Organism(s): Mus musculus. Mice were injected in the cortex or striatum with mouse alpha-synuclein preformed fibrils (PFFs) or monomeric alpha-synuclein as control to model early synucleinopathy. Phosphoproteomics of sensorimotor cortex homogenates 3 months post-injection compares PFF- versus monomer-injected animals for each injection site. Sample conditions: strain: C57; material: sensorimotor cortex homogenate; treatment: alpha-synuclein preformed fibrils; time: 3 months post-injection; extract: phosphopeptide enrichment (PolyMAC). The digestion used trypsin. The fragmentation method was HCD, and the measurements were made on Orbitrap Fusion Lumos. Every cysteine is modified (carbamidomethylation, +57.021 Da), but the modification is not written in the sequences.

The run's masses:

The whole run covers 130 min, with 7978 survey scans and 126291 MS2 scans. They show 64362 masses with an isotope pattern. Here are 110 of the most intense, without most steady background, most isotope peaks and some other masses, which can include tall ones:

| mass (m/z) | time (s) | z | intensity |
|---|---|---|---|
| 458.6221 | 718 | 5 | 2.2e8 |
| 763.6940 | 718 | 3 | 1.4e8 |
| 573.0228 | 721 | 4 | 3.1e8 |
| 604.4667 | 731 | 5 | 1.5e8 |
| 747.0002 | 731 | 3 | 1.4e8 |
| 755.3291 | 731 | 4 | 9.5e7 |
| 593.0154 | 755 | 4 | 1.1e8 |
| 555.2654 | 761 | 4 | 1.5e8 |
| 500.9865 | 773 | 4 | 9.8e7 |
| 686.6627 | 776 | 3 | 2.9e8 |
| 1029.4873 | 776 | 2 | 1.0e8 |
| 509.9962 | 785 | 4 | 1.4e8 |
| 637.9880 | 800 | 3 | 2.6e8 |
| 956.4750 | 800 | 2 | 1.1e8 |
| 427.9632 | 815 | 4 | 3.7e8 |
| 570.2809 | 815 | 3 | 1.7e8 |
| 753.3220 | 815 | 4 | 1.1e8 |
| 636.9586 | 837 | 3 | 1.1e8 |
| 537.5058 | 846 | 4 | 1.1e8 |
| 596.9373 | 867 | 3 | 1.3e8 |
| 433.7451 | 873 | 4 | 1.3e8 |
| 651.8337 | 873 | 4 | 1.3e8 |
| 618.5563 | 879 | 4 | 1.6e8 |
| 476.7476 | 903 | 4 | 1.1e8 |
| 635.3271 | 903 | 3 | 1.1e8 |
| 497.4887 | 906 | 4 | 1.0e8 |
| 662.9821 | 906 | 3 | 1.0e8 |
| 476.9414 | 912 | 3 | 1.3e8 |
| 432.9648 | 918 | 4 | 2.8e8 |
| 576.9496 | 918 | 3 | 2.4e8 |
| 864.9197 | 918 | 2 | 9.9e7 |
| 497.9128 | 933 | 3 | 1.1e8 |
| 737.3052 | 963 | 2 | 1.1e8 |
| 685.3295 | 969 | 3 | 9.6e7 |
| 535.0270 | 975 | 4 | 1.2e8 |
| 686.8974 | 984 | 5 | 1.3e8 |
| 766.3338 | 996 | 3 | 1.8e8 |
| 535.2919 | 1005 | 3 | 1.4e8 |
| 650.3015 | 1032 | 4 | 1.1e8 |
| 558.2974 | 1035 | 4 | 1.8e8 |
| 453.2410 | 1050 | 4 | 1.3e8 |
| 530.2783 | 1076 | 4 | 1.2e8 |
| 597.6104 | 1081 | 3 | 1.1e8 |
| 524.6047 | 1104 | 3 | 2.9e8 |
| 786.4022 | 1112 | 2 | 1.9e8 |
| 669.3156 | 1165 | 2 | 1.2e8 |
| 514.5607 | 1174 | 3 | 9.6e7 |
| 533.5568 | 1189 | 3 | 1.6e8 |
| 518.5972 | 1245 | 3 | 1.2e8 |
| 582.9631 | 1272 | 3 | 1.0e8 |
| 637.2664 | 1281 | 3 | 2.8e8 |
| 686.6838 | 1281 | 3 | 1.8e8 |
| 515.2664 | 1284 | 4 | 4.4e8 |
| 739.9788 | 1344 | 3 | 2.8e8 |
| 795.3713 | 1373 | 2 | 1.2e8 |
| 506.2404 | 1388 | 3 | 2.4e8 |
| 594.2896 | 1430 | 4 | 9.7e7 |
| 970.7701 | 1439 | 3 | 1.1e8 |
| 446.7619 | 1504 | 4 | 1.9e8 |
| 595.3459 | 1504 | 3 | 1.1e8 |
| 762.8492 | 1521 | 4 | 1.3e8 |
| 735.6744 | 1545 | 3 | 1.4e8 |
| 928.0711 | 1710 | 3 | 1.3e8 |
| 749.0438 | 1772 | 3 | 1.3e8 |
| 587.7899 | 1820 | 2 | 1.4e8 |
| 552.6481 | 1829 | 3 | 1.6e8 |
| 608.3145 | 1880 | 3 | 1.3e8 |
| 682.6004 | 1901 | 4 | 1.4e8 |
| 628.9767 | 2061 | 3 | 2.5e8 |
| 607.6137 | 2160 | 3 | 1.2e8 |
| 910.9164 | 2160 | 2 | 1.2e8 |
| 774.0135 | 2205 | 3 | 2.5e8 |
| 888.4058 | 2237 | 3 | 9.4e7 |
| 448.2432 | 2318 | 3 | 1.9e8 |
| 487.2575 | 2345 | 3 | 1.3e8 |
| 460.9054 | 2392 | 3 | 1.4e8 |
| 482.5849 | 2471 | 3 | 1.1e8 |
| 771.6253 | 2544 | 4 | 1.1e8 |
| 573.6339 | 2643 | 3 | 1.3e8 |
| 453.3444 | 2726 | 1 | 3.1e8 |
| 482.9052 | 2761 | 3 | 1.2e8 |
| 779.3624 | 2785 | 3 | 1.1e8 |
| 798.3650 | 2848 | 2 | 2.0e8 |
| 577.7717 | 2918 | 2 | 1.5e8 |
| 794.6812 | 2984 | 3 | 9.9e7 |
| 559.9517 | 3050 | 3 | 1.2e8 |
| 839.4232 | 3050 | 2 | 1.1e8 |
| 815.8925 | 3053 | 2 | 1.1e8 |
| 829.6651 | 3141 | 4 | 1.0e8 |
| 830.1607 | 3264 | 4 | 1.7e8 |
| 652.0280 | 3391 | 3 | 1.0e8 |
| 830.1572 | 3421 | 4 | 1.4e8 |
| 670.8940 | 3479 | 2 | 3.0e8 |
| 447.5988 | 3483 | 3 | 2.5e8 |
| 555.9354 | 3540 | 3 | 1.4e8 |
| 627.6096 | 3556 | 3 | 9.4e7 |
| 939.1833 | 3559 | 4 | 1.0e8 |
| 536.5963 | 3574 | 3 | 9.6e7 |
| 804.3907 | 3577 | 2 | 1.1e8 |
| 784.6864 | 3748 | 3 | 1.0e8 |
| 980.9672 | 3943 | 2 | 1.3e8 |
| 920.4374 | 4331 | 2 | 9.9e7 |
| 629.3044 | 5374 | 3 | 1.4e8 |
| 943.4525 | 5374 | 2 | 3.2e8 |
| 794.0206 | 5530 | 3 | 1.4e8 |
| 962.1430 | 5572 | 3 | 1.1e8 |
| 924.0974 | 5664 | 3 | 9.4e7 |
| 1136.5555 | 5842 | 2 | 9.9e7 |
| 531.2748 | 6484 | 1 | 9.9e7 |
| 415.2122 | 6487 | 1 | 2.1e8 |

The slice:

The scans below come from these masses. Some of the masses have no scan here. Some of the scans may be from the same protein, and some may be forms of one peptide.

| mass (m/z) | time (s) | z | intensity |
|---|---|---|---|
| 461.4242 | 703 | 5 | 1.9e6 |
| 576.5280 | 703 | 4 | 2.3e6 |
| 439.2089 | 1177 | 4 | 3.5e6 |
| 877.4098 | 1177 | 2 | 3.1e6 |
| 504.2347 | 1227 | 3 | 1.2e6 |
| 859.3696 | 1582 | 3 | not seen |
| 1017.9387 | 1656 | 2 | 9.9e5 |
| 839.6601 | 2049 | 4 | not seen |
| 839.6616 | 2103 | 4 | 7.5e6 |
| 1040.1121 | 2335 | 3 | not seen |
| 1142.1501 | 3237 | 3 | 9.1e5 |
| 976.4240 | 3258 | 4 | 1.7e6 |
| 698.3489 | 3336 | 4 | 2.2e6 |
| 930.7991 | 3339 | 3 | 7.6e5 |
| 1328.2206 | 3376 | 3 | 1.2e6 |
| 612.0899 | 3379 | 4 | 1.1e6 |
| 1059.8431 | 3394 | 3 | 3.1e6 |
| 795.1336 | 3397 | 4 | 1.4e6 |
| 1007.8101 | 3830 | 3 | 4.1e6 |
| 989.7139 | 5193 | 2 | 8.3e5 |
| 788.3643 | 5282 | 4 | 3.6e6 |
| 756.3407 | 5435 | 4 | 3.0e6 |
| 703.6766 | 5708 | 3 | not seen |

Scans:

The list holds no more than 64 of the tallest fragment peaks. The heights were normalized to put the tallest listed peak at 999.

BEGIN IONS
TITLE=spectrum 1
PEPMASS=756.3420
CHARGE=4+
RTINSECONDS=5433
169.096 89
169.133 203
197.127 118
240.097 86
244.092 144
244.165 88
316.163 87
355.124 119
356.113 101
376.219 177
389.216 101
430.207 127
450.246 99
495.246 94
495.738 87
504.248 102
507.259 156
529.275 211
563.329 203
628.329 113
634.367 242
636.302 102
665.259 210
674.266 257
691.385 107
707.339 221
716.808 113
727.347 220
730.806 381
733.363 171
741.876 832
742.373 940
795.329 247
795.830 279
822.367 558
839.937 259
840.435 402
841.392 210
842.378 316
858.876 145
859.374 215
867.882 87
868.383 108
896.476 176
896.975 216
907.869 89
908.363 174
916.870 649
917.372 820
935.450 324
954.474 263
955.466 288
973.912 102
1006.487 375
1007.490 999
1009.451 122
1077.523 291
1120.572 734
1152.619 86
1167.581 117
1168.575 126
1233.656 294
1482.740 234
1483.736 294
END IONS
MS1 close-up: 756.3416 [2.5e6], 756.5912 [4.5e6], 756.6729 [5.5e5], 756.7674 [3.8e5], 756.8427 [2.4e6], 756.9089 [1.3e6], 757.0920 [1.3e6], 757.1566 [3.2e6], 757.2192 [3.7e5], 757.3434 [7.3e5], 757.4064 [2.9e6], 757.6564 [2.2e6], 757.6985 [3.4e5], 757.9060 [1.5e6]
Proposed sequence: KSEPSS[Phospho]PDHGSSAIEQDLAALDAEMTQK (35%); else KS[Phospho]EPSSPDHGSSAIEQDLAALDAEMTQK (25%); else KSEPS[Phospho]SPDHGSSAIEQDLAALDAEMTQK (20%)
Protein: 1-phosphatidylinositol 4,5-bisphosphate phosphodiesterase beta-1 (Plcb1, Q9Z1B3), if the peptide is right
Assigned peaks under the best match: 376.219 y3; 507.259 y4; 636.302 y5; 665.259 b13-H2O^2; 674.266 b13^2; 707.339 y6; 730.806 b14^2; 795.329 b15^2; 795.830 b15^2 iso1; 822.367 y7; 867.882 b17-H3PO4^2; 868.383 b17-H3PO4^2 iso1; 907.869 b17-H2O^2; 908.363 b17-NH3^2; 916.870 b17^2; 917.372 b17^2 iso1; 935.450 y8; 1006.487 y9; 1077.523 y10
Another precursor seems to contribute: HIAQLAGNSDLILPVPAFNVINGGSHAGNK (4+), giving 389.216 y4; 450.246 b4; 563.329 b5; 634.367 b6; 691.385 b7; 727.347 y8; 841.392 y9; 954.474 y10; 1007.490 b10; 1120.572 b11; 1167.581 y12; 1233.656 b12; 1482.740 y15

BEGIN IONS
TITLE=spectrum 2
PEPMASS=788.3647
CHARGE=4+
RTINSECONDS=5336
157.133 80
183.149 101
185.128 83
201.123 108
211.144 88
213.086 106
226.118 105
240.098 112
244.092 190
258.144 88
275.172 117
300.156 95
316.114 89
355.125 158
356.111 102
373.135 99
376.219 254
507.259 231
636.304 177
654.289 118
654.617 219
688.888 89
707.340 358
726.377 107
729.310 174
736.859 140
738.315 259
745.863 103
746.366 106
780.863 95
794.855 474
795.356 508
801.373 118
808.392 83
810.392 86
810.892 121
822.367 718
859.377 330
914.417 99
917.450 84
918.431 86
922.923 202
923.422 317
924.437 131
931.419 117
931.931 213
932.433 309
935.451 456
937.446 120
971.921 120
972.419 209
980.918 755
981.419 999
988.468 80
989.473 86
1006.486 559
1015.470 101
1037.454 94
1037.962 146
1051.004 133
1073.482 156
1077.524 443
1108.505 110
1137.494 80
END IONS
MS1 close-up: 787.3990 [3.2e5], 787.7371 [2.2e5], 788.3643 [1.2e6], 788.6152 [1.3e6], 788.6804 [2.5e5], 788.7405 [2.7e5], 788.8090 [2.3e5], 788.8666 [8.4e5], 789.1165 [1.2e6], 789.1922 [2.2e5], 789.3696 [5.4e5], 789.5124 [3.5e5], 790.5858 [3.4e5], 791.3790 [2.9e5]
Proposed sequence: KKSEPSS[Phospho]PDHGSSAIEQDLAALDAEMTQK (50%); else KKS[Phospho]EPSSPDHGSSAIEQDLAALDAEMTQK (20%); else KKSEPS[Phospho]SPDHGSSAIEQDLAALDAEMTQK (20%); else KKSEPSSPDHGS[Phospho]SAIEQDLAALDAEMTQK (5%)
Protein: 1-phosphatidylinositol 4,5-bisphosphate phosphodiesterase beta-1 (Plcb1, Q9Z1B3)
Assigned peaks under the best match: 157.133 internal AI-CO; 185.128 internal AI; 213.086 internal PD; 244.092 internal QD; 258.144 y2-NH3; 275.172 y2; 300.156 internal DLA; 316.114 internal DAE; 355.125 internal EQD-H2O; 373.135 internal EQD; 376.219 y3; 507.259 y4; 636.304 y5; 707.340 y6; 726.377 b7-H3PO4; 729.310 b14-H2O^2; 738.315 b14^2; 745.863 b15-H3PO4^2; 746.366 b15-H3PO4^2 iso1; 794.855 b15^2; 795.356 b15^2 iso1; 810.392 b16-H3PO4^2; 810.892 b16-H3PO4^2 iso1; 822.367 y7; 859.377 b16^2; 917.450 y17^2; 918.431 y8-NH3; 931.931 b18-H3PO4^2; 932.433 b18-H3PO4^2 iso1; 935.451 y8; 971.921 b18-H2O^2; 972.419 b18-H2O^2 iso1; 980.918 b18^2; 981.419 b18^2 iso1; 988.468 y9-H2O; 989.473 y19^2; 1006.486 y9; 1037.454 b19^2; 1037.962 b19^2 iso1; 1077.524 y10; 1108.505 b21^2

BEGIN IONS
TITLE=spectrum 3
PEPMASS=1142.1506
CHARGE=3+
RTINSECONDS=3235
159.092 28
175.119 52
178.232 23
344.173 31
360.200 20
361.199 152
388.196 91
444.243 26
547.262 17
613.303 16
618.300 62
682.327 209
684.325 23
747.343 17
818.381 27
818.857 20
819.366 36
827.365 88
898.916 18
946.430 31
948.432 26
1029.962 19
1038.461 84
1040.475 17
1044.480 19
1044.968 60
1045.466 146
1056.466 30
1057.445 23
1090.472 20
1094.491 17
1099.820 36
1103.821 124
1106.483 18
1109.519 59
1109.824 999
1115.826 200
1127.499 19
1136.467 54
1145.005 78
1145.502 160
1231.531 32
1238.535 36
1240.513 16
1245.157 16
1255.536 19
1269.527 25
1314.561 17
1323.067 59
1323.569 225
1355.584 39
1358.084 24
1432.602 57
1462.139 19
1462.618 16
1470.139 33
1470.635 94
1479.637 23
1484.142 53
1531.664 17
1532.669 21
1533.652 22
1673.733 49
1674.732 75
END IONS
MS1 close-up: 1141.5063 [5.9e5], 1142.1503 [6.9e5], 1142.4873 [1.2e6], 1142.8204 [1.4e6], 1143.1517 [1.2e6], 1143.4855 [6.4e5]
Proposed sequence: SGSRPQS[Phospho]PSGDAESRGDAAVYCYQAEAGEWR (98%)
Protein: Kelch repeat and BTB domain-containing protein 11 (Kbtbd11, Q8BNW9)
Assigned peaks: 159.092 imm. W; 175.119 y1; 344.173 y2-NH3; 360.200 a4; 361.199 y2; 388.196 b4; 547.262 y4; 613.303 b6; 618.300 y5; 682.327 b7-H3PO4; 747.343 y6; 818.381 y7; 827.365 b17-H3PO4^2; 946.430 y8; 1038.461 b11-H3PO4; 1044.968 y18^2; 1045.466 y18^2 iso1; 1109.519 y9; 1136.467 prec-NH3^3; 1145.005 y20^2; 1145.502 y20^2 iso1; 1238.535 b13-H3PO4; 1269.527 y10; 1314.561 y24-NH3^2; 1323.067 y24^2; 1432.602 y11; 1470.139 y27-H3PO4^2; 1470.635 y27-H3PO4^2 iso1; 1531.664 y12; 1532.669 y12 iso1; 1673.733 y14; 1674.732 y14 iso1

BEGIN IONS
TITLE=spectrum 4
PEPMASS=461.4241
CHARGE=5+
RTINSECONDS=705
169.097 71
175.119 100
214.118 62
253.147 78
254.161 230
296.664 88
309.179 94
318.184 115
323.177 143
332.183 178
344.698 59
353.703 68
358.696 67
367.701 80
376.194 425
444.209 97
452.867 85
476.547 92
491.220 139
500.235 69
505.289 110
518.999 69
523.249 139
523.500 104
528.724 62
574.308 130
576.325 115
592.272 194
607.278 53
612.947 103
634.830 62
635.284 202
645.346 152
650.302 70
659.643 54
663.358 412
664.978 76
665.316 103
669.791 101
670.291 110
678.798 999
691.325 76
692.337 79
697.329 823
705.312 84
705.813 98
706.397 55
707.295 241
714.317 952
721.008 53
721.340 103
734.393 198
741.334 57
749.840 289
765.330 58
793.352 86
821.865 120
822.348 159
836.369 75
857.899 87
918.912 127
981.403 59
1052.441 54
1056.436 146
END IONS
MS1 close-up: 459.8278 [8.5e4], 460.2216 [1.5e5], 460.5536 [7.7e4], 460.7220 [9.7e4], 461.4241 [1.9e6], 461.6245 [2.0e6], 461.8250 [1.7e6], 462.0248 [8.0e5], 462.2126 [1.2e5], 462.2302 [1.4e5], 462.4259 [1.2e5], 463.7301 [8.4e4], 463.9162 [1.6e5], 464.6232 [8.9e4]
Proposed sequence: AAAPRPPGSAASGRPHDDTDSNR (99%)
Protein: WAS/WASL-interacting protein family member 2 (Wipf2, Q6PEV3)
Assigned peaks: 169.097 internal AP; 175.119 y1; 214.118 b3; 254.161 internal PR; 376.194 y3; 452.867 y12^3; 476.547 y13^3; 491.220 y4; 505.289 internal PRPPG; 528.724 y9^2; 592.272 y5; 612.947 y18^3; 635.284 y11^2; 664.978 y19^3; 665.316 y19^3 iso1; 669.791 y12-H2O^2; 670.291 y12-NH3^2; 678.798 y12^2; 697.329 y20^3; 705.312 y13-H2O^2; 705.813 y13-NH3^2; 707.295 y6; 714.317 y13^2; 721.008 y21^3; 721.340 y21^3 iso1; 749.840 y14^2; 793.352 y15^2; 821.865 y16^2; 918.912 y18^2; 1056.436 y9

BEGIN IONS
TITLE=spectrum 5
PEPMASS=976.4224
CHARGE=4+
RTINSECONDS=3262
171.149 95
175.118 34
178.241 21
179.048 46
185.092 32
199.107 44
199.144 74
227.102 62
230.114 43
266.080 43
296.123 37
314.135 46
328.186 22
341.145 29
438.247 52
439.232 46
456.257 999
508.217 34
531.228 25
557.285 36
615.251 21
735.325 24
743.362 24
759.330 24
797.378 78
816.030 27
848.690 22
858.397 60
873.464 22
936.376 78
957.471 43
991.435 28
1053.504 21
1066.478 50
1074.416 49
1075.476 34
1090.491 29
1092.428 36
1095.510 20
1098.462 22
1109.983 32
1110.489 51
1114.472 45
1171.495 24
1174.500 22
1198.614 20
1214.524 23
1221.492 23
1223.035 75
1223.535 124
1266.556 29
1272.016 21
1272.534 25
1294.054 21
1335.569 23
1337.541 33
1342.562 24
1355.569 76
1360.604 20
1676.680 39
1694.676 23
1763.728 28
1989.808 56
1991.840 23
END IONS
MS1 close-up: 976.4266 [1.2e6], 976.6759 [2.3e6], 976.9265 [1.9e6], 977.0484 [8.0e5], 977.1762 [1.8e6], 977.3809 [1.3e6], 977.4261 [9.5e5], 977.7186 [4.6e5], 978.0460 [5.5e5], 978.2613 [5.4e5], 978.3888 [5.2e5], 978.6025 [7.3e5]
Proposed sequence: VVETQWDVSSAASPESPEECARPEEPAS[Phospho]PEDPPSR (50%); else VVETQWDVSSAASPES[Phospho]PEECARPEEPASPEDPPSR (40%)
Protein: Kelch repeat and BTB domain-containing protein 11 (Kbtbd11, Q8BNW9)
Assigned peaks under the best match: 171.149 a2; 175.118 y1; 185.092 internal SP; 199.107 internal PE-CO; 199.144 b2; 227.102 internal PE; 230.114 internal TQ; 296.123 internal SPE-H2O; 314.135 internal SPE; 328.186 b3; 438.247 y4-H2O; 439.232 y4-NH3; 456.257 y4; 557.285 b5; 743.362 b6; 797.378 y7; 858.397 b7; 957.471 b8; 1066.478 y19-H3PO4^2; 1109.983 y20-H3PO4^2; 1110.489 y20-H3PO4^2 iso1; 1174.500 y21-H3PO4^2; 1223.035 y22-H3PO4^2; 1223.535 y22-H3PO4^2 iso1; 1266.556 y23-H3PO4^2; 1272.016 y22^2; 1342.562 y24-NH3^2; 1763.728 b32-H2O^2

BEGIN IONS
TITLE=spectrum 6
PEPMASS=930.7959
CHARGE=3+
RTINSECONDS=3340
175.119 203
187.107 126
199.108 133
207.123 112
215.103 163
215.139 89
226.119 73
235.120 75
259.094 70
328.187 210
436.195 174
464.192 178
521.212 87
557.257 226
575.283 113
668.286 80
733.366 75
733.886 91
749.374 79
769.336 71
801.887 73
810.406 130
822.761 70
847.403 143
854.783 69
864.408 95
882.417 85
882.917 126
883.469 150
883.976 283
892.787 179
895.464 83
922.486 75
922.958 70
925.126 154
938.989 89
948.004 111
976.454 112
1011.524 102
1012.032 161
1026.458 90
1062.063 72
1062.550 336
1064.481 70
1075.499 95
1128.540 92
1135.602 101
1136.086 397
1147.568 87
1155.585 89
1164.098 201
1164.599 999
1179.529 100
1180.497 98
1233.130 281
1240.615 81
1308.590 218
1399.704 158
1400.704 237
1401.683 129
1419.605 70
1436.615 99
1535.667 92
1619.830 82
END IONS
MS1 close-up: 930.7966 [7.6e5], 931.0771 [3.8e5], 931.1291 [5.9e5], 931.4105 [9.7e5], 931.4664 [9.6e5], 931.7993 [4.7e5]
Proposed sequence: DGGPHGFTQQPLRPNLVETSCPNIR (90%)
Protein: Dipeptidyl peptidase 8 (Dpp8, Q80YA7)
Assigned peaks: 175.119 y1; 436.195 a5; 464.192 b5; 521.212 b6; 668.286 b7; 769.336 b8; 801.887 b15^2; 847.403 y7; 883.469 y15^2; 883.976 y15^2 iso1; 925.126 prec-NH3^3; 938.989 y16-NH3^2; 976.454 y8; 1011.524 y17^2; 1012.032 y17^2 iso1; 1062.063 y18^2; 1135.602 y19^2; 1155.585 y20-NH3^2; 1164.098 y20^2; 1399.704 y12; 1400.704 y12 iso1

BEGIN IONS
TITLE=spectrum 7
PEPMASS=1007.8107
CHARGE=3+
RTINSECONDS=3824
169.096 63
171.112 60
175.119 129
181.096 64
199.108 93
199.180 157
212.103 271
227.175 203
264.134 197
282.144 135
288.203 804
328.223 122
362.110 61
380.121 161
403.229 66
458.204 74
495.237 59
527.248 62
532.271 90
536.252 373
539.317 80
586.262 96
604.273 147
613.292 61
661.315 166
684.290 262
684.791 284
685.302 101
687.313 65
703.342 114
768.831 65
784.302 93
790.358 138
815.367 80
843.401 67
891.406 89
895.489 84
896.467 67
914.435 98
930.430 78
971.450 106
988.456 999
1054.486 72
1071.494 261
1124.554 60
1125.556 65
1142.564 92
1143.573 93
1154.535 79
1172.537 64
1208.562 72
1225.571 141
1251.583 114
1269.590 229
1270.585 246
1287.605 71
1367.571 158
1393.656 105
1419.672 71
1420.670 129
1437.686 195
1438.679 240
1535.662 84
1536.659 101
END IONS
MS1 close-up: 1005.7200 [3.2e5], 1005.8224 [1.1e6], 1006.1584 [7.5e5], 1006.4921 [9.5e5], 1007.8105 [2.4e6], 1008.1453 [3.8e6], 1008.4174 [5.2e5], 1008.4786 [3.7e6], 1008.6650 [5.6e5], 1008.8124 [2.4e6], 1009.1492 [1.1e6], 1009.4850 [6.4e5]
Proposed sequence: LLTPNPGYGTQVGTSPAPTT[Phospho]PTEEEDLR (98%)
Protein: Mucolipin-1 (Mcoln1, Q99J21)
Assigned peaks: 169.096 internal PA; 171.112 internal TP-CO; 175.119 y1; 181.096 internal TP-H2O; 199.108 internal TP; 199.180 a2; 212.103 internal PN; 227.175 b2; 288.203 y2; 328.223 b3; 362.110 internal PTT[Phospho]-H2O; 380.121 internal PTT[Phospho]; 403.229 y3; 532.271 y4; 536.252 y9-H3PO4^2; 539.317 b5; 586.262 internal PNPGYG; 604.273 internal PGYGTQ; 661.315 y5; 684.290 y11^2; 684.791 y11^2 iso1; 790.358 y6; 891.406 y7; 988.456 y8; 1071.494 y9-H3PO4; 1125.556 b11-NH3; 1172.537 y10-H3PO4; 1269.590 y11-H3PO4; 1270.585 y11-H3PO4 iso1; 1367.571 y11; 1437.686 y13-H3PO4; 1438.679 y13-H3PO4 iso1; 1535.662 y13; 1536.659 y13 iso1

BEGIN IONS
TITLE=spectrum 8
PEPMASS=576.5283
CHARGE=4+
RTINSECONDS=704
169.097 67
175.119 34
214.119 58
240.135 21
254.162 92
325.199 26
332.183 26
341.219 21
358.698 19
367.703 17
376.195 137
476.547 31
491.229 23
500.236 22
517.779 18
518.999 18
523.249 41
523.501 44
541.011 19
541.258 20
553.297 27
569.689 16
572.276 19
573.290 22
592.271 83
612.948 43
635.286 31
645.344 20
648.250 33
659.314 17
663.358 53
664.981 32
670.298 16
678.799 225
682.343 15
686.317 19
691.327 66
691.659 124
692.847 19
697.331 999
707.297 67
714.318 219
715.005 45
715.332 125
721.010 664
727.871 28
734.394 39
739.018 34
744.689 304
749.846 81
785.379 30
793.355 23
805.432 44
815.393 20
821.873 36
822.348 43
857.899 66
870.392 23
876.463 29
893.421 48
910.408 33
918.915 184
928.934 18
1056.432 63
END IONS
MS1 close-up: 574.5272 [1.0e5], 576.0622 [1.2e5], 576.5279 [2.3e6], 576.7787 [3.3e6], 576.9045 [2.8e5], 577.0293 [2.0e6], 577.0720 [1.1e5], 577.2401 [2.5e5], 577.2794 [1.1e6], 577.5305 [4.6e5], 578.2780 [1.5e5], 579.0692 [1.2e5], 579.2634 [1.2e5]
The same neutral mass as scan 4, at another charge and at about the same time. Shared peaks include that scan's y13^2, y13^3, y15^2, y18^2, y18^3, y19^3, y20^3 and y21^3.
Proposed sequence: AAAPRPPGSAASGRPHDDTDSNR (99%)
Protein: WAS/WASL-interacting protein family member 2 (Wipf2, Q6PEV3)
Assigned peaks: 169.097 internal AP; 175.119 y1; 214.119 b3; 240.135 internal AAP; 254.162 internal PR; 325.199 internal APR; 376.195 y3; 476.547 y13^3; 517.779 b12^2; 523.249 y20^4; 523.501 y20^4 iso1; 541.011 y21^4; 541.258 y21^4 iso1; 572.276 prec-NH3^4; 592.271 y5; 612.948 y18^3; 635.286 y11^2; 664.981 y19^3; 678.799 y12^2; 697.331 y20^3; 707.297 y6; 714.318 y13^2; 721.010 y21^3; 744.689 y22^3; 793.355 y15^2; 805.432 b9; 870.392 y17^2; 876.463 b10; 910.408 y18-NH3^2; 918.915 y18^2; 1056.432 y9

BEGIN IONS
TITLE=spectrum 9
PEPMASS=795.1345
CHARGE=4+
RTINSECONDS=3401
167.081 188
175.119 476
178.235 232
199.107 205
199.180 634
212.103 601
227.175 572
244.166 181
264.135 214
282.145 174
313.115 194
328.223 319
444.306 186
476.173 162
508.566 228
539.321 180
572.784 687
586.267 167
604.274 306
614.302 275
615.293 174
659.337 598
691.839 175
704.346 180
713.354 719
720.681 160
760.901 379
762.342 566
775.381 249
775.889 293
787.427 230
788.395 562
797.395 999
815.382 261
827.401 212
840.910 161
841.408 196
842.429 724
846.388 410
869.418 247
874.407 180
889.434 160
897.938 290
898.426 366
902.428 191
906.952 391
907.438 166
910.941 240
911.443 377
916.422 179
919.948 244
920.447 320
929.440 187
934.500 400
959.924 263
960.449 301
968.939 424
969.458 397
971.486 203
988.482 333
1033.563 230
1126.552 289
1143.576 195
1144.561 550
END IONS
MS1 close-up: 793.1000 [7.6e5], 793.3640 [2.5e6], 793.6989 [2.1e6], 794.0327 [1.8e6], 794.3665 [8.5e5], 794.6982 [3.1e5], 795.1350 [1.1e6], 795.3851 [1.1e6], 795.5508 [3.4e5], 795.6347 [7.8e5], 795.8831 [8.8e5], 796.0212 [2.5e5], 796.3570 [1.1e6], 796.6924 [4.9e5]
Against scan 7, this peptide measures about 156.10 Da heavier. Shared peaks include scan 7's b2, b3, b5 and y1. Shifted by that mass, divided by the ion's charge: that scan's y2 to 444.306 (y3 here), y8 to 1144.561 (y9 here), y11^2 to 762.342 (y12^2 here).
Proposed sequence: LLTPNPGYGTQVGTSPAPTT[Phospho]PTEEEDLRR (90%)
Protein: Mucolipin-1 (Mcoln1, Q99J21)
Assigned peaks: 175.119 y1; 199.107 internal TP; 199.180 a2; 212.103 internal PN; 227.175 b2; 328.223 b3; 444.306 y3; 508.566 y12^3; 539.321 b5; 572.784 y9^2; 586.267 internal PNPGYG; 604.274 internal PGYGTQ; 614.302 y10-H3PO4^2; 713.354 y12-H3PO4^2; 762.342 y12^2; 797.395 y14-H3PO4^2; 840.910 y15-H3PO4^2; 841.408 y15-H3PO4^2 iso1; 846.388 y14^2; 919.948 y17-H3PO4^2; 920.447 y17-H3PO4^2 iso1; 929.440 y7-NH3; 959.924 y17-H2O^2; 968.939 y17^2; 1126.552 y9-H2O; 1144.561 y9

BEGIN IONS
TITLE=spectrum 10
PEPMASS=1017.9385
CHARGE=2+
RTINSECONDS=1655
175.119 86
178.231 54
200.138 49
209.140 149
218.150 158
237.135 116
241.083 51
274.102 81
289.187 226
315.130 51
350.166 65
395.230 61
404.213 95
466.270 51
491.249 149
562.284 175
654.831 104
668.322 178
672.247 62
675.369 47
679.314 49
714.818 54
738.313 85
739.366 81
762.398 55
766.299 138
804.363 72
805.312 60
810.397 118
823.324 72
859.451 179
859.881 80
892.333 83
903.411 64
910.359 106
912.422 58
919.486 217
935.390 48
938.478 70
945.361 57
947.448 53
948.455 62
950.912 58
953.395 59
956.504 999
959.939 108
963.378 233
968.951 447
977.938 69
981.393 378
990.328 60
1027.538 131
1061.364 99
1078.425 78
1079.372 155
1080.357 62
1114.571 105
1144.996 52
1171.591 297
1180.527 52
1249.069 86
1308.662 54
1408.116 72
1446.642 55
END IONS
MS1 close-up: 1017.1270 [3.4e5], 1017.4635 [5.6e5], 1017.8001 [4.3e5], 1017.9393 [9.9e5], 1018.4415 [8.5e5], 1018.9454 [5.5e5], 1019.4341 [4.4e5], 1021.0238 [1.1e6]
Proposed sequence: ISEDS[Phospho]N[Deamidated]HGSAPPSLASDAAK (90%)
Protein: 1-phosphatidylinositol 4,5-bisphosphate phosphodiesterase beta-1 (Plcb1, Q9Z1B3)
Assigned peaks: 200.138 y2-H2O; 218.150 y2; 274.102 internal ASD; 289.187 y3; 395.230 internal PPSL; 404.213 y4; 491.249 y5; 562.284 y6; 654.831 y14^2; 672.247 b13-NH3^2; 675.369 y7; 762.398 y8; 766.299 b7-H3PO4; 804.363 y17-H3PO4^2; 823.324 b8-H3PO4; 859.451 y9; 910.359 b9-H3PO4; 956.504 y10; 968.951 prec-H3PO4^2; 981.393 b10-H3PO4; 990.328 b9-H2O; 1027.538 y11; 1061.364 b10-H2O; 1079.372 b10; 1114.571 y12; 1171.591 y13; 1308.662 y14; 1446.642 b15-H3PO4

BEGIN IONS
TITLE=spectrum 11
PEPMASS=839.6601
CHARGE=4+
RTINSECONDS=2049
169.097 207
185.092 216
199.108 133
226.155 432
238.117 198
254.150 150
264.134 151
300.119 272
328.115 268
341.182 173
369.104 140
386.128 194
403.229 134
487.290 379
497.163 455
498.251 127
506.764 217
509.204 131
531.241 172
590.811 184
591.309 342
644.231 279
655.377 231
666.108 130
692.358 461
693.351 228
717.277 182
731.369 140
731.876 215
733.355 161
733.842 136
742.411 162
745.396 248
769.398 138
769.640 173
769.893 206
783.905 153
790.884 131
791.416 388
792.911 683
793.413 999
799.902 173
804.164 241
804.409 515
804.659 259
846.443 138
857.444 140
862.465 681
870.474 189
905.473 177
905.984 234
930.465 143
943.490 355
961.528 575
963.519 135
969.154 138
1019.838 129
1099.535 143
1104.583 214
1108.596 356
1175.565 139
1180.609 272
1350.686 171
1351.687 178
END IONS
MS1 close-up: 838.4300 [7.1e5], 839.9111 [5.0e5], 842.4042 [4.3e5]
Proposed sequence: T[Phospho]TPAEN[Deamidated]GVNHTASLAPKPPSQAPHSQPAPGSVK picked at isotope +1 (40%); else TT[Phospho]PAENGVNHTASLAPKPPSQAPHSQPAPGSVK picked at isotope +2 (5%); else T[Phospho]TPAENGVN[Deamidated]HTASLAPKPPSQAPHSQPAPGSVK picked at isotope +1 (5%)
Protein: 1-phosphatidylinositol 4,5-bisphosphate phosphodiesterase beta-1 (Plcb1, Q9Z1B3), if the peptide is right
Assigned peaks under the best match: 185.092 b2-H3PO4; 487.290 y5; 655.377 y7; 783.905 y16-H2O^2; 792.911 y16^2; 793.413 y16^2 iso1; 870.474 y9; 905.473 y18^2; 1104.583 y11

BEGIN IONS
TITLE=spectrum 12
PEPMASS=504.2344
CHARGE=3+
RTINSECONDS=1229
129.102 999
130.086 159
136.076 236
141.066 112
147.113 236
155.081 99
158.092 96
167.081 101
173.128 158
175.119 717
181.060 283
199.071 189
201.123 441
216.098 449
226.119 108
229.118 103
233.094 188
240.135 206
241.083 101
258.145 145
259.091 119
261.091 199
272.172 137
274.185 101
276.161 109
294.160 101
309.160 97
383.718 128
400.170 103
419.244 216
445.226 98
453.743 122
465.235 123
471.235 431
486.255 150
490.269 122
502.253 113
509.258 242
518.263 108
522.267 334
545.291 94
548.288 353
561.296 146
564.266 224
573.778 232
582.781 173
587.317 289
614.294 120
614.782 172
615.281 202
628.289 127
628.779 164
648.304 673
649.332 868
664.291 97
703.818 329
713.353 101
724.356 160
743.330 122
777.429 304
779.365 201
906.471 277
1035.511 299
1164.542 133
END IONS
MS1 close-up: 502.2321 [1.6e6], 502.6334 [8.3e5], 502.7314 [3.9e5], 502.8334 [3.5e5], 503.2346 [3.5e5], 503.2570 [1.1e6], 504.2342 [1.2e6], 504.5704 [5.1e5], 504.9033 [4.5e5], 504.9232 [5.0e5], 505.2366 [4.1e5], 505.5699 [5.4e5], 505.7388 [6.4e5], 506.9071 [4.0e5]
Proposed sequence: SQMEEEKTEMIR (99%)
Protein: 1-phosphatidylinositol 4,5-bisphosphate phosphodiesterase beta-1 (Plcb1, Q9Z1B3)
Assigned peaks: 158.092 y1-NH3; 175.119 y1; 199.071 b2-NH3; 216.098 b2; 233.094 internal ME-CO; 240.135 internal EK-H2O; 241.083 internal EE-H2O; 258.145 internal EK; 259.091 internal EE; 261.091 internal ME; 419.244 y3; 445.226 y7-NH3^2; 453.743 y7^2; 509.258 y8-H2O^2; 518.263 y8^2; 548.288 y4; 573.778 y9-H2O^2; 582.781 y9^2; 648.304 y10^2; 649.332 y5; 703.818 y11-NH3^2; 777.429 y6; 906.471 y7; 1035.511 y8; 1164.542 y9

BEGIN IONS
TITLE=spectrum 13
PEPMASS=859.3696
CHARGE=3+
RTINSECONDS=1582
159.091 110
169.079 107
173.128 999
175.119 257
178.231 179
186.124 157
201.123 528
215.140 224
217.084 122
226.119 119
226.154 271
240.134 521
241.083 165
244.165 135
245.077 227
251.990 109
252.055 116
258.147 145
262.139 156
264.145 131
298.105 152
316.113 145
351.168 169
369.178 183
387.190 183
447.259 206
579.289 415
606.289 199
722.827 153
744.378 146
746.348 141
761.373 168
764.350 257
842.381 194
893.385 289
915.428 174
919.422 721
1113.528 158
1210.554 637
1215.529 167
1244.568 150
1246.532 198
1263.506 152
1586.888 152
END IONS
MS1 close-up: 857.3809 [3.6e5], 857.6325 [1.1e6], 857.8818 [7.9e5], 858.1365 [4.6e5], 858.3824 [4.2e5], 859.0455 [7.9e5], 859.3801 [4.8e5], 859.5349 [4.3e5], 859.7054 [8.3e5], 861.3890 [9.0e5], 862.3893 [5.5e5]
Proposed sequence: none found

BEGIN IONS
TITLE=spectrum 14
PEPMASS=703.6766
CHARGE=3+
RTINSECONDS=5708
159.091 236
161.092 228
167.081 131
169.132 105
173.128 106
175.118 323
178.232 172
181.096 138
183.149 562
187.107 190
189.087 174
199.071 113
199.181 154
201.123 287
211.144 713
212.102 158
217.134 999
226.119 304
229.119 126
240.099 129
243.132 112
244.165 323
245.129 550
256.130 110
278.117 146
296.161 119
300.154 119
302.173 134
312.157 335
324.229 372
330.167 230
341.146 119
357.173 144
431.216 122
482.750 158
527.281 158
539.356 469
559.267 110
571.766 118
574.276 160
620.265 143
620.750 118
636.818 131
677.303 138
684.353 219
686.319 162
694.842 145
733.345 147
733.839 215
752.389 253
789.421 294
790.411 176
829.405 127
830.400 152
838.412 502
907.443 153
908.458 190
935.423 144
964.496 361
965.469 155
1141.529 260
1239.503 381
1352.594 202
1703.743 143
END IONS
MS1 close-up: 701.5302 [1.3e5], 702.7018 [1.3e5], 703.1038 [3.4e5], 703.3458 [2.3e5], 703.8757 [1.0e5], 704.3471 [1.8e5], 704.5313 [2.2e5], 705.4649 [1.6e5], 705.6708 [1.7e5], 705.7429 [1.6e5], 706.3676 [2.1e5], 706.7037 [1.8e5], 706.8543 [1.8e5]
Proposed sequence: TSPFPILLSFENHVDS[Phospho]PK picked at isotope +1 (80%)
Protein: 1-phosphatidylinositol 4,5-bisphosphate phosphodiesterase beta-1 (Plcb1, Q9Z1B3), if the peptide is right
Assigned peaks: 161.092 a2; 189.087 b2; 244.165 y2; 324.229 internal PIL; 527.281 y5-H3PO4; 620.265 y10^2; 684.353 y12-H3PO4^2; 733.345 y12^2; 789.421 y14-H3PO4^2; 829.405 y14-H2O^2; 838.412 y14^2; 907.443 y8-H3PO4; 1141.529 y10-H3PO4; 1239.503 y10; 1352.594 y11

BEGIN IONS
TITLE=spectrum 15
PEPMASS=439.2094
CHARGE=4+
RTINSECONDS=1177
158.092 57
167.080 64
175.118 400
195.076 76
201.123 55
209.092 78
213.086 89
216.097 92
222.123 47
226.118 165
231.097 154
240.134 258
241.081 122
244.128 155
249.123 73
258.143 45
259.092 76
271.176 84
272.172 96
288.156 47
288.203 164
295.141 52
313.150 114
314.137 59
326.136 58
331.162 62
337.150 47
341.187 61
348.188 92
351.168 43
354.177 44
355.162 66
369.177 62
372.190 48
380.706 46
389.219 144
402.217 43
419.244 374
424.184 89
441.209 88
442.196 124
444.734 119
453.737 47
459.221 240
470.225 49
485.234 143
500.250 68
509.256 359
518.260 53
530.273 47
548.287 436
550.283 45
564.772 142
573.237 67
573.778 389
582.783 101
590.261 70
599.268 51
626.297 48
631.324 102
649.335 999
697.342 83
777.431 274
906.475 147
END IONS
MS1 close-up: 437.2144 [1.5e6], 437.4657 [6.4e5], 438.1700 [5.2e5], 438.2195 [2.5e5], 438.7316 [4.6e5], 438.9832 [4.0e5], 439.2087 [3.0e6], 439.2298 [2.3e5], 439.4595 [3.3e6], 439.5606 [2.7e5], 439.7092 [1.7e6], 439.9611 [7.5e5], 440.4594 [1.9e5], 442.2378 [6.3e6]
Relative to scan 12, this peptide measures about 243.13 Da heavier. Recurring here: scan 12's y3, y4, y5, y6, y7, y7^2, y8^2 and y9^2. Shifted by that mass: scan 12's b2 to 459.221 (b4 here).
Proposed sequence: DKSQMEEEKTEMIR (99%)
Protein: 1-phosphatidylinositol 4,5-bisphosphate phosphodiesterase beta-1 (Plcb1, Q9Z1B3)
Assigned peaks: 158.092 y1-NH3; 175.118 y1; 213.086 internal TE-H2O; 216.097 internal SQ; 226.118 b2-H2O; 231.097 internal TE; 240.134 internal EK-H2O; 241.081 internal EE-H2O; 244.128 b2; 258.143 internal EK; 259.092 internal EE; 271.176 y2-NH3; 288.203 y2; 313.150 b3-H2O; 314.137 b3-NH3; 331.162 b3; 380.706 y6-NH3^2; 389.219 y6^2; 402.217 y3-NH3; 419.244 y3; 441.209 b4-H2O; 442.196 b4-NH3; 444.734 y7-H2O^2; 453.737 y7^2; 459.221 b4; 509.256 y8-H2O^2; 518.260 y8^2; 530.273 y4-H2O; 548.287 y4; 573.237 b5-NH3; 573.778 y9-H2O^2; 582.783 y9^2; 590.261 b5; 631.324 y5-H2O; 649.335 y5; 777.431 y6; 906.475 y7

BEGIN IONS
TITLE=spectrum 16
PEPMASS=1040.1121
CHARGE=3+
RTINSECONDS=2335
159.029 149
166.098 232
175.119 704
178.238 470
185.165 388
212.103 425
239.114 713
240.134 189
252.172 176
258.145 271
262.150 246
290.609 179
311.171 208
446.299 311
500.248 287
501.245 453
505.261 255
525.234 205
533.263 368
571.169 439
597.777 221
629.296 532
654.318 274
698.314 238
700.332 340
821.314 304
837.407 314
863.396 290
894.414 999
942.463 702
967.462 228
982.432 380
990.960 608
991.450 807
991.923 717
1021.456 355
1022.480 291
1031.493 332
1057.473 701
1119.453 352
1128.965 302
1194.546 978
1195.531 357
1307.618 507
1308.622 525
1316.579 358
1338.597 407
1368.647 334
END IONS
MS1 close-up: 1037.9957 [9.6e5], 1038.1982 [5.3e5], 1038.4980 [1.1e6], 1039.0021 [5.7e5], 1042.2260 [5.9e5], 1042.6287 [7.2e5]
Proposed sequence: HTSYTCICCSGENAAVLHYGHAGAPNDR (90%)
Protein: Xaa-Pro dipeptidase (Pepd, Q11136)
Assigned peaks: 175.119 y1; 239.114 b2; 501.245 y4; 597.777 y11^2; 629.296 y6; 654.318 y12^2; 700.332 y7; 821.314 b14^2; 837.407 y8; 894.414 y9; 1057.473 y10; 1194.546 y11; 1307.618 y12; 1308.622 y12 iso1

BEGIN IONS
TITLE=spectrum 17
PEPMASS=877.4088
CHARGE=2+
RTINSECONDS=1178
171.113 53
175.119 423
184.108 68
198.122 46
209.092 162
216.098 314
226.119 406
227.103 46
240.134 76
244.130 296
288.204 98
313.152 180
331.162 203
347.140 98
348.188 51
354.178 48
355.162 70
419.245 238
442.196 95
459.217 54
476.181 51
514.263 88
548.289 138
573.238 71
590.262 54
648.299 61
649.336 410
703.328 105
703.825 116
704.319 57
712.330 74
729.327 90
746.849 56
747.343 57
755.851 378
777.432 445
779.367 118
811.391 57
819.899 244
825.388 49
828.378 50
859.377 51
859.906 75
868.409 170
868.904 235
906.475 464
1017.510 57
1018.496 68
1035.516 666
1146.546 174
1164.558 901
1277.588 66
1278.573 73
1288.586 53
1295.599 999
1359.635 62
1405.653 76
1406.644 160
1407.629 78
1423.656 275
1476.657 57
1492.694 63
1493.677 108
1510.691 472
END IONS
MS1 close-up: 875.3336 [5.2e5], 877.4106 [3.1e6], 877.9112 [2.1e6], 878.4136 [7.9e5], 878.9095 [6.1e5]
The same neutral mass as scan 15, at another charge and at about the same time. The peaks in common include scan 15's b5, y1, y2, y3, y4, y5, y6 and y7.
Proposed sequence: DKSQMEEEKTEMIR (99%)
Protein: 1-phosphatidylinositol 4,5-bisphosphate phosphodiesterase beta-1 (Plcb1, Q9Z1B3)
Assigned peaks: 175.119 y1; 216.098 internal SQ; 226.119 b2-H2O; 227.103 b2-NH3; 244.130 b2; 288.204 y2; 313.152 b3-H2O; 331.162 b3; 347.140 internal SQM; 419.245 y3; 442.196 b4-NH3; 459.217 b4; 476.181 internal SQME; 548.289 y4; 573.238 b5-NH3; 590.262 b5; 648.299 y10^2; 649.336 y5; 703.328 y11-H2O^2; 703.825 y11-NH3^2; 712.330 y11^2; 746.849 y12-H2O^2; 747.343 y12-NH3^2; 755.851 y12^2; 777.432 y6; 811.391 y13-NH3^2; 819.899 y13^2; 868.409 prec-H2O^2; 868.904 prec-NH3^2; 906.475 y7; 1017.510 y8-H2O; 1018.496 y8-NH3; 1035.516 y8; 1146.546 y9-H2O; 1164.558 y9; 1277.588 y10-H2O; 1278.573 y10-NH3; 1295.599 y10; 1405.653 y11-H2O; 1406.644 y11-NH3; 1423.656 y11; 1492.694 y12-H2O; 1493.677 y12-NH3; 1510.691 y12

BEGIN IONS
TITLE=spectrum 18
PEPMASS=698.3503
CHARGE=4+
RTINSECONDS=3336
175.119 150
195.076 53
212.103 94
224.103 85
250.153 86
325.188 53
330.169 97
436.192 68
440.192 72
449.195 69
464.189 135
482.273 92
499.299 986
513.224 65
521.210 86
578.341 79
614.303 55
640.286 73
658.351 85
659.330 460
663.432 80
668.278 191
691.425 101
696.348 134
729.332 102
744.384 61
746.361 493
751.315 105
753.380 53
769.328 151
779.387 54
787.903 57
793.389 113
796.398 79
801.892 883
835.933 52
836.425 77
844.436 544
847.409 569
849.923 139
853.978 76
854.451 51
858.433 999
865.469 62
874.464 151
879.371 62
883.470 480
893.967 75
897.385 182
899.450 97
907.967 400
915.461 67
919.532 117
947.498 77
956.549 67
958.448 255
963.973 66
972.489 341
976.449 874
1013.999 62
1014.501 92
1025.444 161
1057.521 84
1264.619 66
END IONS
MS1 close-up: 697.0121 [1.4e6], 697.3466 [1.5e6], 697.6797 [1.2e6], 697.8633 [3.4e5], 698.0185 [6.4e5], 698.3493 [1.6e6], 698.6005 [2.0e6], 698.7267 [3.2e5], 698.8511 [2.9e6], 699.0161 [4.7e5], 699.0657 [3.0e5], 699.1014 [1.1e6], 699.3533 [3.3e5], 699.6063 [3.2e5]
The same neutral mass as scan 6, in a different charge state and at about the same time. The peaks in common include scan 6's b6, b7, b8, b15^2, y1, y7, y8 and y15^2.
Proposed sequence: DGGPHGFTQQPLRPNLVETSCPNIR (99%)
Protein: Dipeptidyl peptidase 8 (Dpp8, Q80YA7)
Assigned peaks: 175.119 y1; 212.103 internal PN; 250.153 y4^2; 325.188 internal PNL; 330.169 y5^2; 436.192 a5; 440.192 b9-H2O^2; 449.195 b9^2; 464.189 b5; 482.273 y4-NH3; 499.299 y4; 513.224 b10^2; 521.210 b6; 578.341 internal PLRPN; 640.286 a7; 659.330 y5; 668.278 b7; 691.425 internal PLRPNL; 696.348 b13^2; 729.332 y6-NH3; 746.361 y6; 751.315 b8-H2O; 769.328 b8; 801.892 b15^2; 847.409 y7; 849.923 b16-NH3^2; 858.433 b16^2; 874.464 y15-H2O^2; 879.371 b9-H2O; 883.470 y15^2; 897.385 b9; 899.450 b17-NH3^2; 907.967 b17^2; 947.498 y16^2; 958.448 y8-H2O; 963.973 b18-NH3^2; 972.489 b18^2; 976.449 y8; 1013.999 b19-H2O^2; 1014.501 b19-NH3^2; 1025.444 b10

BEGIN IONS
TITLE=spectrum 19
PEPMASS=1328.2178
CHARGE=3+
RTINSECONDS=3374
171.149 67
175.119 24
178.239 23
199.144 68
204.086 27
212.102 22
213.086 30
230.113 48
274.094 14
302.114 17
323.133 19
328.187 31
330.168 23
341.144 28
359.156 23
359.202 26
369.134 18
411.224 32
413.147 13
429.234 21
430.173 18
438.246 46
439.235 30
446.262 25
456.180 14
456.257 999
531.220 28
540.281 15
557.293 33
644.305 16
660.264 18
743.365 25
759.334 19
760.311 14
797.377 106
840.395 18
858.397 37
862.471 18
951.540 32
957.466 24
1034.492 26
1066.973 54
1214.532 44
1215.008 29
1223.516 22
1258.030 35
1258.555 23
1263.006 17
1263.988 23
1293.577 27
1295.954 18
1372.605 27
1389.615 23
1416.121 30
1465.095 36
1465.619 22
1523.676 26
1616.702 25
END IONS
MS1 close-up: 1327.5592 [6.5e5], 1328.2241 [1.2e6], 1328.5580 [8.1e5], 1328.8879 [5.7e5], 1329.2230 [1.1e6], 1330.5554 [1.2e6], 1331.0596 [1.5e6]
Proposed sequence: VVETQWDVSSAASPES[Phospho]PEECARPEEPAS[Phospho]PEDPPSR (50%); else VVETQWDVSSAAS[Phospho]PESPEECARPEEPAS[Phospho]PEDPPSR (20%); else VVETQWDVS[Phospho]SAASPESPEECARPEEPAS[Phospho]PEDPPSR (10%); else VVETQWDVSS[Phospho]AASPESPEECARPEEPAS[Phospho]PEDPPSR (10%)
Protein: Kelch repeat and BTB domain-containing protein 11 (Kbtbd11, Q8BNW9)
Assigned peaks under the best match: 171.149 a2; 175.119 y1; 199.144 b2; 212.102 internal TQ-H2O; 213.086 internal DP; 230.113 internal TQ; 302.114 internal WD; 328.187 b3; 330.168 internal VET; 341.144 internal ETQ-H2O; 359.156 internal ETQ; 359.202 y3; 411.224 b4-H2O; 429.234 b4; 430.173 internal QWD; 438.246 y4-H2O; 439.235 y4-NH3; 456.257 y4; 531.220 internal TQWD; 557.293 b5; 743.365 b6; 797.377 y7; 840.395 b7-H2O; 858.397 b7; 957.466 b8; 1034.492 y10-H3PO4; 1263.006 y22-H3PO4^2; 1389.615 y13-H3PO4; 1465.619 b26-H2O^2

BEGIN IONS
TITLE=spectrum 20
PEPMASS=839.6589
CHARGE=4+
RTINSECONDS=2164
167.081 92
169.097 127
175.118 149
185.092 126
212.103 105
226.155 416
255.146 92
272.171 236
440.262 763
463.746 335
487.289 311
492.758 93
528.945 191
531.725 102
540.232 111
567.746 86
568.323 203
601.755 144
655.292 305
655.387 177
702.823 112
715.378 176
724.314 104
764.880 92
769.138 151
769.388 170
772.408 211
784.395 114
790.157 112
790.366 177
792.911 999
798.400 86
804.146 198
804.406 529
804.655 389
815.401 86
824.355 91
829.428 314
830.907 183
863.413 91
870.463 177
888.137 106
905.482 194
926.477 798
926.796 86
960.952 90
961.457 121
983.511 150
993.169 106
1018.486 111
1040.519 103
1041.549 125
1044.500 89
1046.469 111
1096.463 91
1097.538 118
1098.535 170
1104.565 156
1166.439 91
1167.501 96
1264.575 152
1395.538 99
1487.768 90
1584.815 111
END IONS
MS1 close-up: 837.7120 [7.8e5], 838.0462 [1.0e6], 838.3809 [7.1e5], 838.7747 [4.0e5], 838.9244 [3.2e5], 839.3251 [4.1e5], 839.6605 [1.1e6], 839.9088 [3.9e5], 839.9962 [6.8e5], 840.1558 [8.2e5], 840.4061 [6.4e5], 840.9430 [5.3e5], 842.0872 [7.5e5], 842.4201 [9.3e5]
Proposed sequence: T[Phospho]TPAEN[Deamidated]GVNHTASLAPKPPSQAPHSQPAPGSVK picked at isotope +1 (70%); else T[Phospho]TPAENGVN[Deamidated]HTASLAPKPPSQAPHSQPAPGSVK picked at isotope +1 (10%); else TT[Phospho]PAENGVNHTASLAPKPPSQAPHSQPAPGSVK picked at isotope +2 (5%)
Protein: 1-phosphatidylinositol 4,5-bisphosphate phosphodiesterase beta-1 (Plcb1, Q9Z1B3)
Assigned peaks under the best match: 185.092 b2-H3PO4; 487.289 y5; 528.945 y16^3; 655.387 y7; 784.395 y16-NH3^2; 792.911 y16^2; 870.463 y9; 905.482 y18^2; 1104.565 y11; 1487.768 y15; 1584.815 y16

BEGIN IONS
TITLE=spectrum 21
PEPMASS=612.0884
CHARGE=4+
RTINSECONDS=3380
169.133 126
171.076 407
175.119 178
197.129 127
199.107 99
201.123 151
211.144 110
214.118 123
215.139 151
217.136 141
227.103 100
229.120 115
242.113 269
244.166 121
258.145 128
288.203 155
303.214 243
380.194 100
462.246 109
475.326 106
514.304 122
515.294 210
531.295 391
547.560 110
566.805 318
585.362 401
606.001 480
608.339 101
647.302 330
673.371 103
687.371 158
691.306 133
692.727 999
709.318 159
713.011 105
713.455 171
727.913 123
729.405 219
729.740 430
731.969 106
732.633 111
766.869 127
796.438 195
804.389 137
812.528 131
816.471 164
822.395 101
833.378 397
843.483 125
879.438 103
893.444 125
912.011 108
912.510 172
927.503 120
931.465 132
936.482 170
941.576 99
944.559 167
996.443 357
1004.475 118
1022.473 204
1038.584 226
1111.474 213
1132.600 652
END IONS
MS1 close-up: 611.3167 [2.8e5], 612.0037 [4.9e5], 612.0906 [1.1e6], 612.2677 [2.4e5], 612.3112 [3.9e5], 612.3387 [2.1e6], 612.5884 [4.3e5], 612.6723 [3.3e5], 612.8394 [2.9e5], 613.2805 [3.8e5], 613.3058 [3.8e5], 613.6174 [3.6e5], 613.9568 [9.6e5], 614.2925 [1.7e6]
Proposed sequence: [Acetyl]-AGAQPGVHALQLKPVCVSDSLKK (90%)
Protein: 1-phosphatidylinositol 4,5-bisphosphate phosphodiesterase beta-1 (Plcb1, Q9Z1B3)
Assigned peaks: 171.076 b2; 214.118 a3; 242.113 b3; 462.246 internal PGVHA; 475.326 y4; 566.805 y10^2; 608.339 y16^3; 692.727 y19^3; 843.483 y15^2; 912.011 y16^2; 912.510 y16^2 iso1; 936.482 y8; 1038.584 y19^2; 1132.600 y10
Another precursor seems to contribute: ELHDVDLAEVKPLVEK (3+), giving 380.194 b3; 585.362 y5; 709.318 b6; 713.455 y6; 812.528 y7; 822.395 b7; 1022.473 b9

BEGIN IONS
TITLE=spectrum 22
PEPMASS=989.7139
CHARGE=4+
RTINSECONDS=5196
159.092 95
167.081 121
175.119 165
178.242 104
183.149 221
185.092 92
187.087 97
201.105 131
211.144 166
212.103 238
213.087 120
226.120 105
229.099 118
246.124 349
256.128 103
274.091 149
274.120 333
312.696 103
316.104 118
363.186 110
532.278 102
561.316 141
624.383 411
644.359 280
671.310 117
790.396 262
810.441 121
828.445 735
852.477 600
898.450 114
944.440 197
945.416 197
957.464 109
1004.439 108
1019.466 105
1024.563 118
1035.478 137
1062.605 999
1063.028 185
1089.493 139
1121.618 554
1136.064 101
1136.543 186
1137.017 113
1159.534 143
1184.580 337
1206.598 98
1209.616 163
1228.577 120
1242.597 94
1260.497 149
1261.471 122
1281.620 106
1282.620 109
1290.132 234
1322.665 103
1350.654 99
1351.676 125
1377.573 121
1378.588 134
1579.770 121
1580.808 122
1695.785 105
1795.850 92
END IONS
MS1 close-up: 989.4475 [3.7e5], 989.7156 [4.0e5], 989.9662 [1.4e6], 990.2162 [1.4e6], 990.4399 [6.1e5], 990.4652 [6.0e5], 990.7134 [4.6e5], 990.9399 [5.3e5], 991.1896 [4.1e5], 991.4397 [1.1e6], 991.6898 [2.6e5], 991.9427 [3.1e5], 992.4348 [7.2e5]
Proposed sequence: SWASLFHDSKPSASSPMAYVETKCS[Phospho]PPVPSPLASEK (45%); else SWASLFHDSKPSASS[Phospho]PMAYVETKCSPPVPSPLASEK (15%); else SWASLFHDSKPSASSPMAY[Phospho]VETKCSPPVPSPLASEK (5%); else SWASLFHDSKPSAS[Phospho]SPMAYVETKCSPPVPSPLASEK (5%)
Protein: Ubiquitin carboxyl-terminal hydrolase 10 (Usp10, P52479), if the peptide is right
Assigned peaks under the best match: 159.092 imm. W; 246.124 a2; 256.128 internal PSA; 274.120 b2; 363.186 y3; 561.316 y11^2; 644.359 y6; 810.441 y8-H2O; 828.445 y8; 1024.563 y10; 1121.618 y11

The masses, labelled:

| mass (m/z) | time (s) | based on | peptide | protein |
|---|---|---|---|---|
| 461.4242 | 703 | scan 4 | AAAPRPPGSAASGRPHDDTDSNR | Wipf2 |
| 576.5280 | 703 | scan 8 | AAAPRPPGSAASGRPHDDTDSNR | Wipf2 |
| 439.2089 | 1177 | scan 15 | DKSQMEEEKTEMIR | Plcb1 |
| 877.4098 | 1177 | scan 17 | DKSQMEEEKTEMIR | Plcb1 |
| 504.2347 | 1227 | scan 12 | SQMEEEKTEMIR | Plcb1 |
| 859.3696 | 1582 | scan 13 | unlabelled | - |
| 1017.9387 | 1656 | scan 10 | ISEDS[Phospho]N[Deamidated]HGSAPPSLASDAAK | Plcb1 |
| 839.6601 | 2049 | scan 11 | T[Phospho]TPAEN[Deamidated]GVNHTASLAPKPPSQAPHSQPAPGSVK picked at isotope +1 (only a guess) | Plcb1, if the peptide is right |
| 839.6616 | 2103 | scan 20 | T[Phospho]TPAEN[Deamidated]GVNHTASLAPKPPSQAPHSQPAPGSVK picked at isotope +1 (modification uncertain) | Plcb1 |
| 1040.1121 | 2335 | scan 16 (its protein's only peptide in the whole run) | HTSYTCICCSGENAAVLHYGHAGAPNDR | Pepd (rests on one peptide) |
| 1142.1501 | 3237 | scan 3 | SGSRPQS[Phospho]PSGDAESRGDAAVYCYQAEAGEWR | Kbtbd11 |
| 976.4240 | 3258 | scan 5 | VVETQWDVSSAASPESPEECARPEEPAS[Phospho]PEDPPSR (site uncertain) | Kbtbd11 |
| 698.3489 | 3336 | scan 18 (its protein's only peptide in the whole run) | DGGPHGFTQQPLRPNLVETSCPNIR | Dpp8 (rests on one peptide) |
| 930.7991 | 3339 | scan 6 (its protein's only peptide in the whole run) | DGGPHGFTQQPLRPNLVETSCPNIR | Dpp8 (rests on one peptide) |
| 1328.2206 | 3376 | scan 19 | VVETQWDVSSAASPES[Phospho]PEECARPEEPAS[Phospho]PEDPPSR (site uncertain) | Kbtbd11 |
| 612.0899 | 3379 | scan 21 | [Acetyl]-AGAQPGVHALQLKPVCVSDSLKK | Plcb1 |
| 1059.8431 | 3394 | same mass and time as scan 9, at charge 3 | LLTPNPGYGTQVGTSPAPTT[Phospho]PTEEEDLRR | Mcoln1 |
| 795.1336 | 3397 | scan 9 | LLTPNPGYGTQVGTSPAPTT[Phospho]PTEEEDLRR | Mcoln1 |
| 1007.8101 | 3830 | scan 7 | LLTPNPGYGTQVGTSPAPTT[Phospho]PTEEEDLR | Mcoln1 |
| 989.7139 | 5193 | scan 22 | SWASLFHDSKPSASSPMAYVETKCS[Phospho]PPVPSPLASEK (only a guess) | Usp10, if the peptide is right |
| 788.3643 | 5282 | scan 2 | KKSEPSS[Phospho]PDHGSSAIEQDLAALDAEMTQK (site uncertain) | Plcb1 |
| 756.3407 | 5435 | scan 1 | KSEPSS[Phospho]PDHGSSAIEQDLAALDAEMTQK (only a guess) | Plcb1, if the peptide is right |
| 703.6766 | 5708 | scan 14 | TSPFPILLSFENHVDS[Phospho]PK picked at isotope +1 (uncertain) | Plcb1, if the peptide is right |

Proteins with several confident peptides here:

- Scans 2, 10, 12, 15, 17, 20 and 21: 6 peptides of 1-phosphatidylinositol 4,5-bisphosphate phosphodiesterase beta-1 (Plcb1, Q9Z1B3). These scans cover residues 2-24, 857-889, 976-1004, 1087-1100 and 1173-1192 of its 1216 residues. Scans 1, 11 and 14 may belong here too.
- Scans 3, 5 and 19: 2 peptides of Kelch repeat and BTB domain-containing protein 11 (Kbtbd11, Q8BNW9). These scans cover residues 80-114 and 314-344 of its 633 residues.
- Scans 7 and 9: 2 peptides of Mucolipin-1 (Mcoln1, Q99J21). These scans cover residues 15-43 of its 580 residues.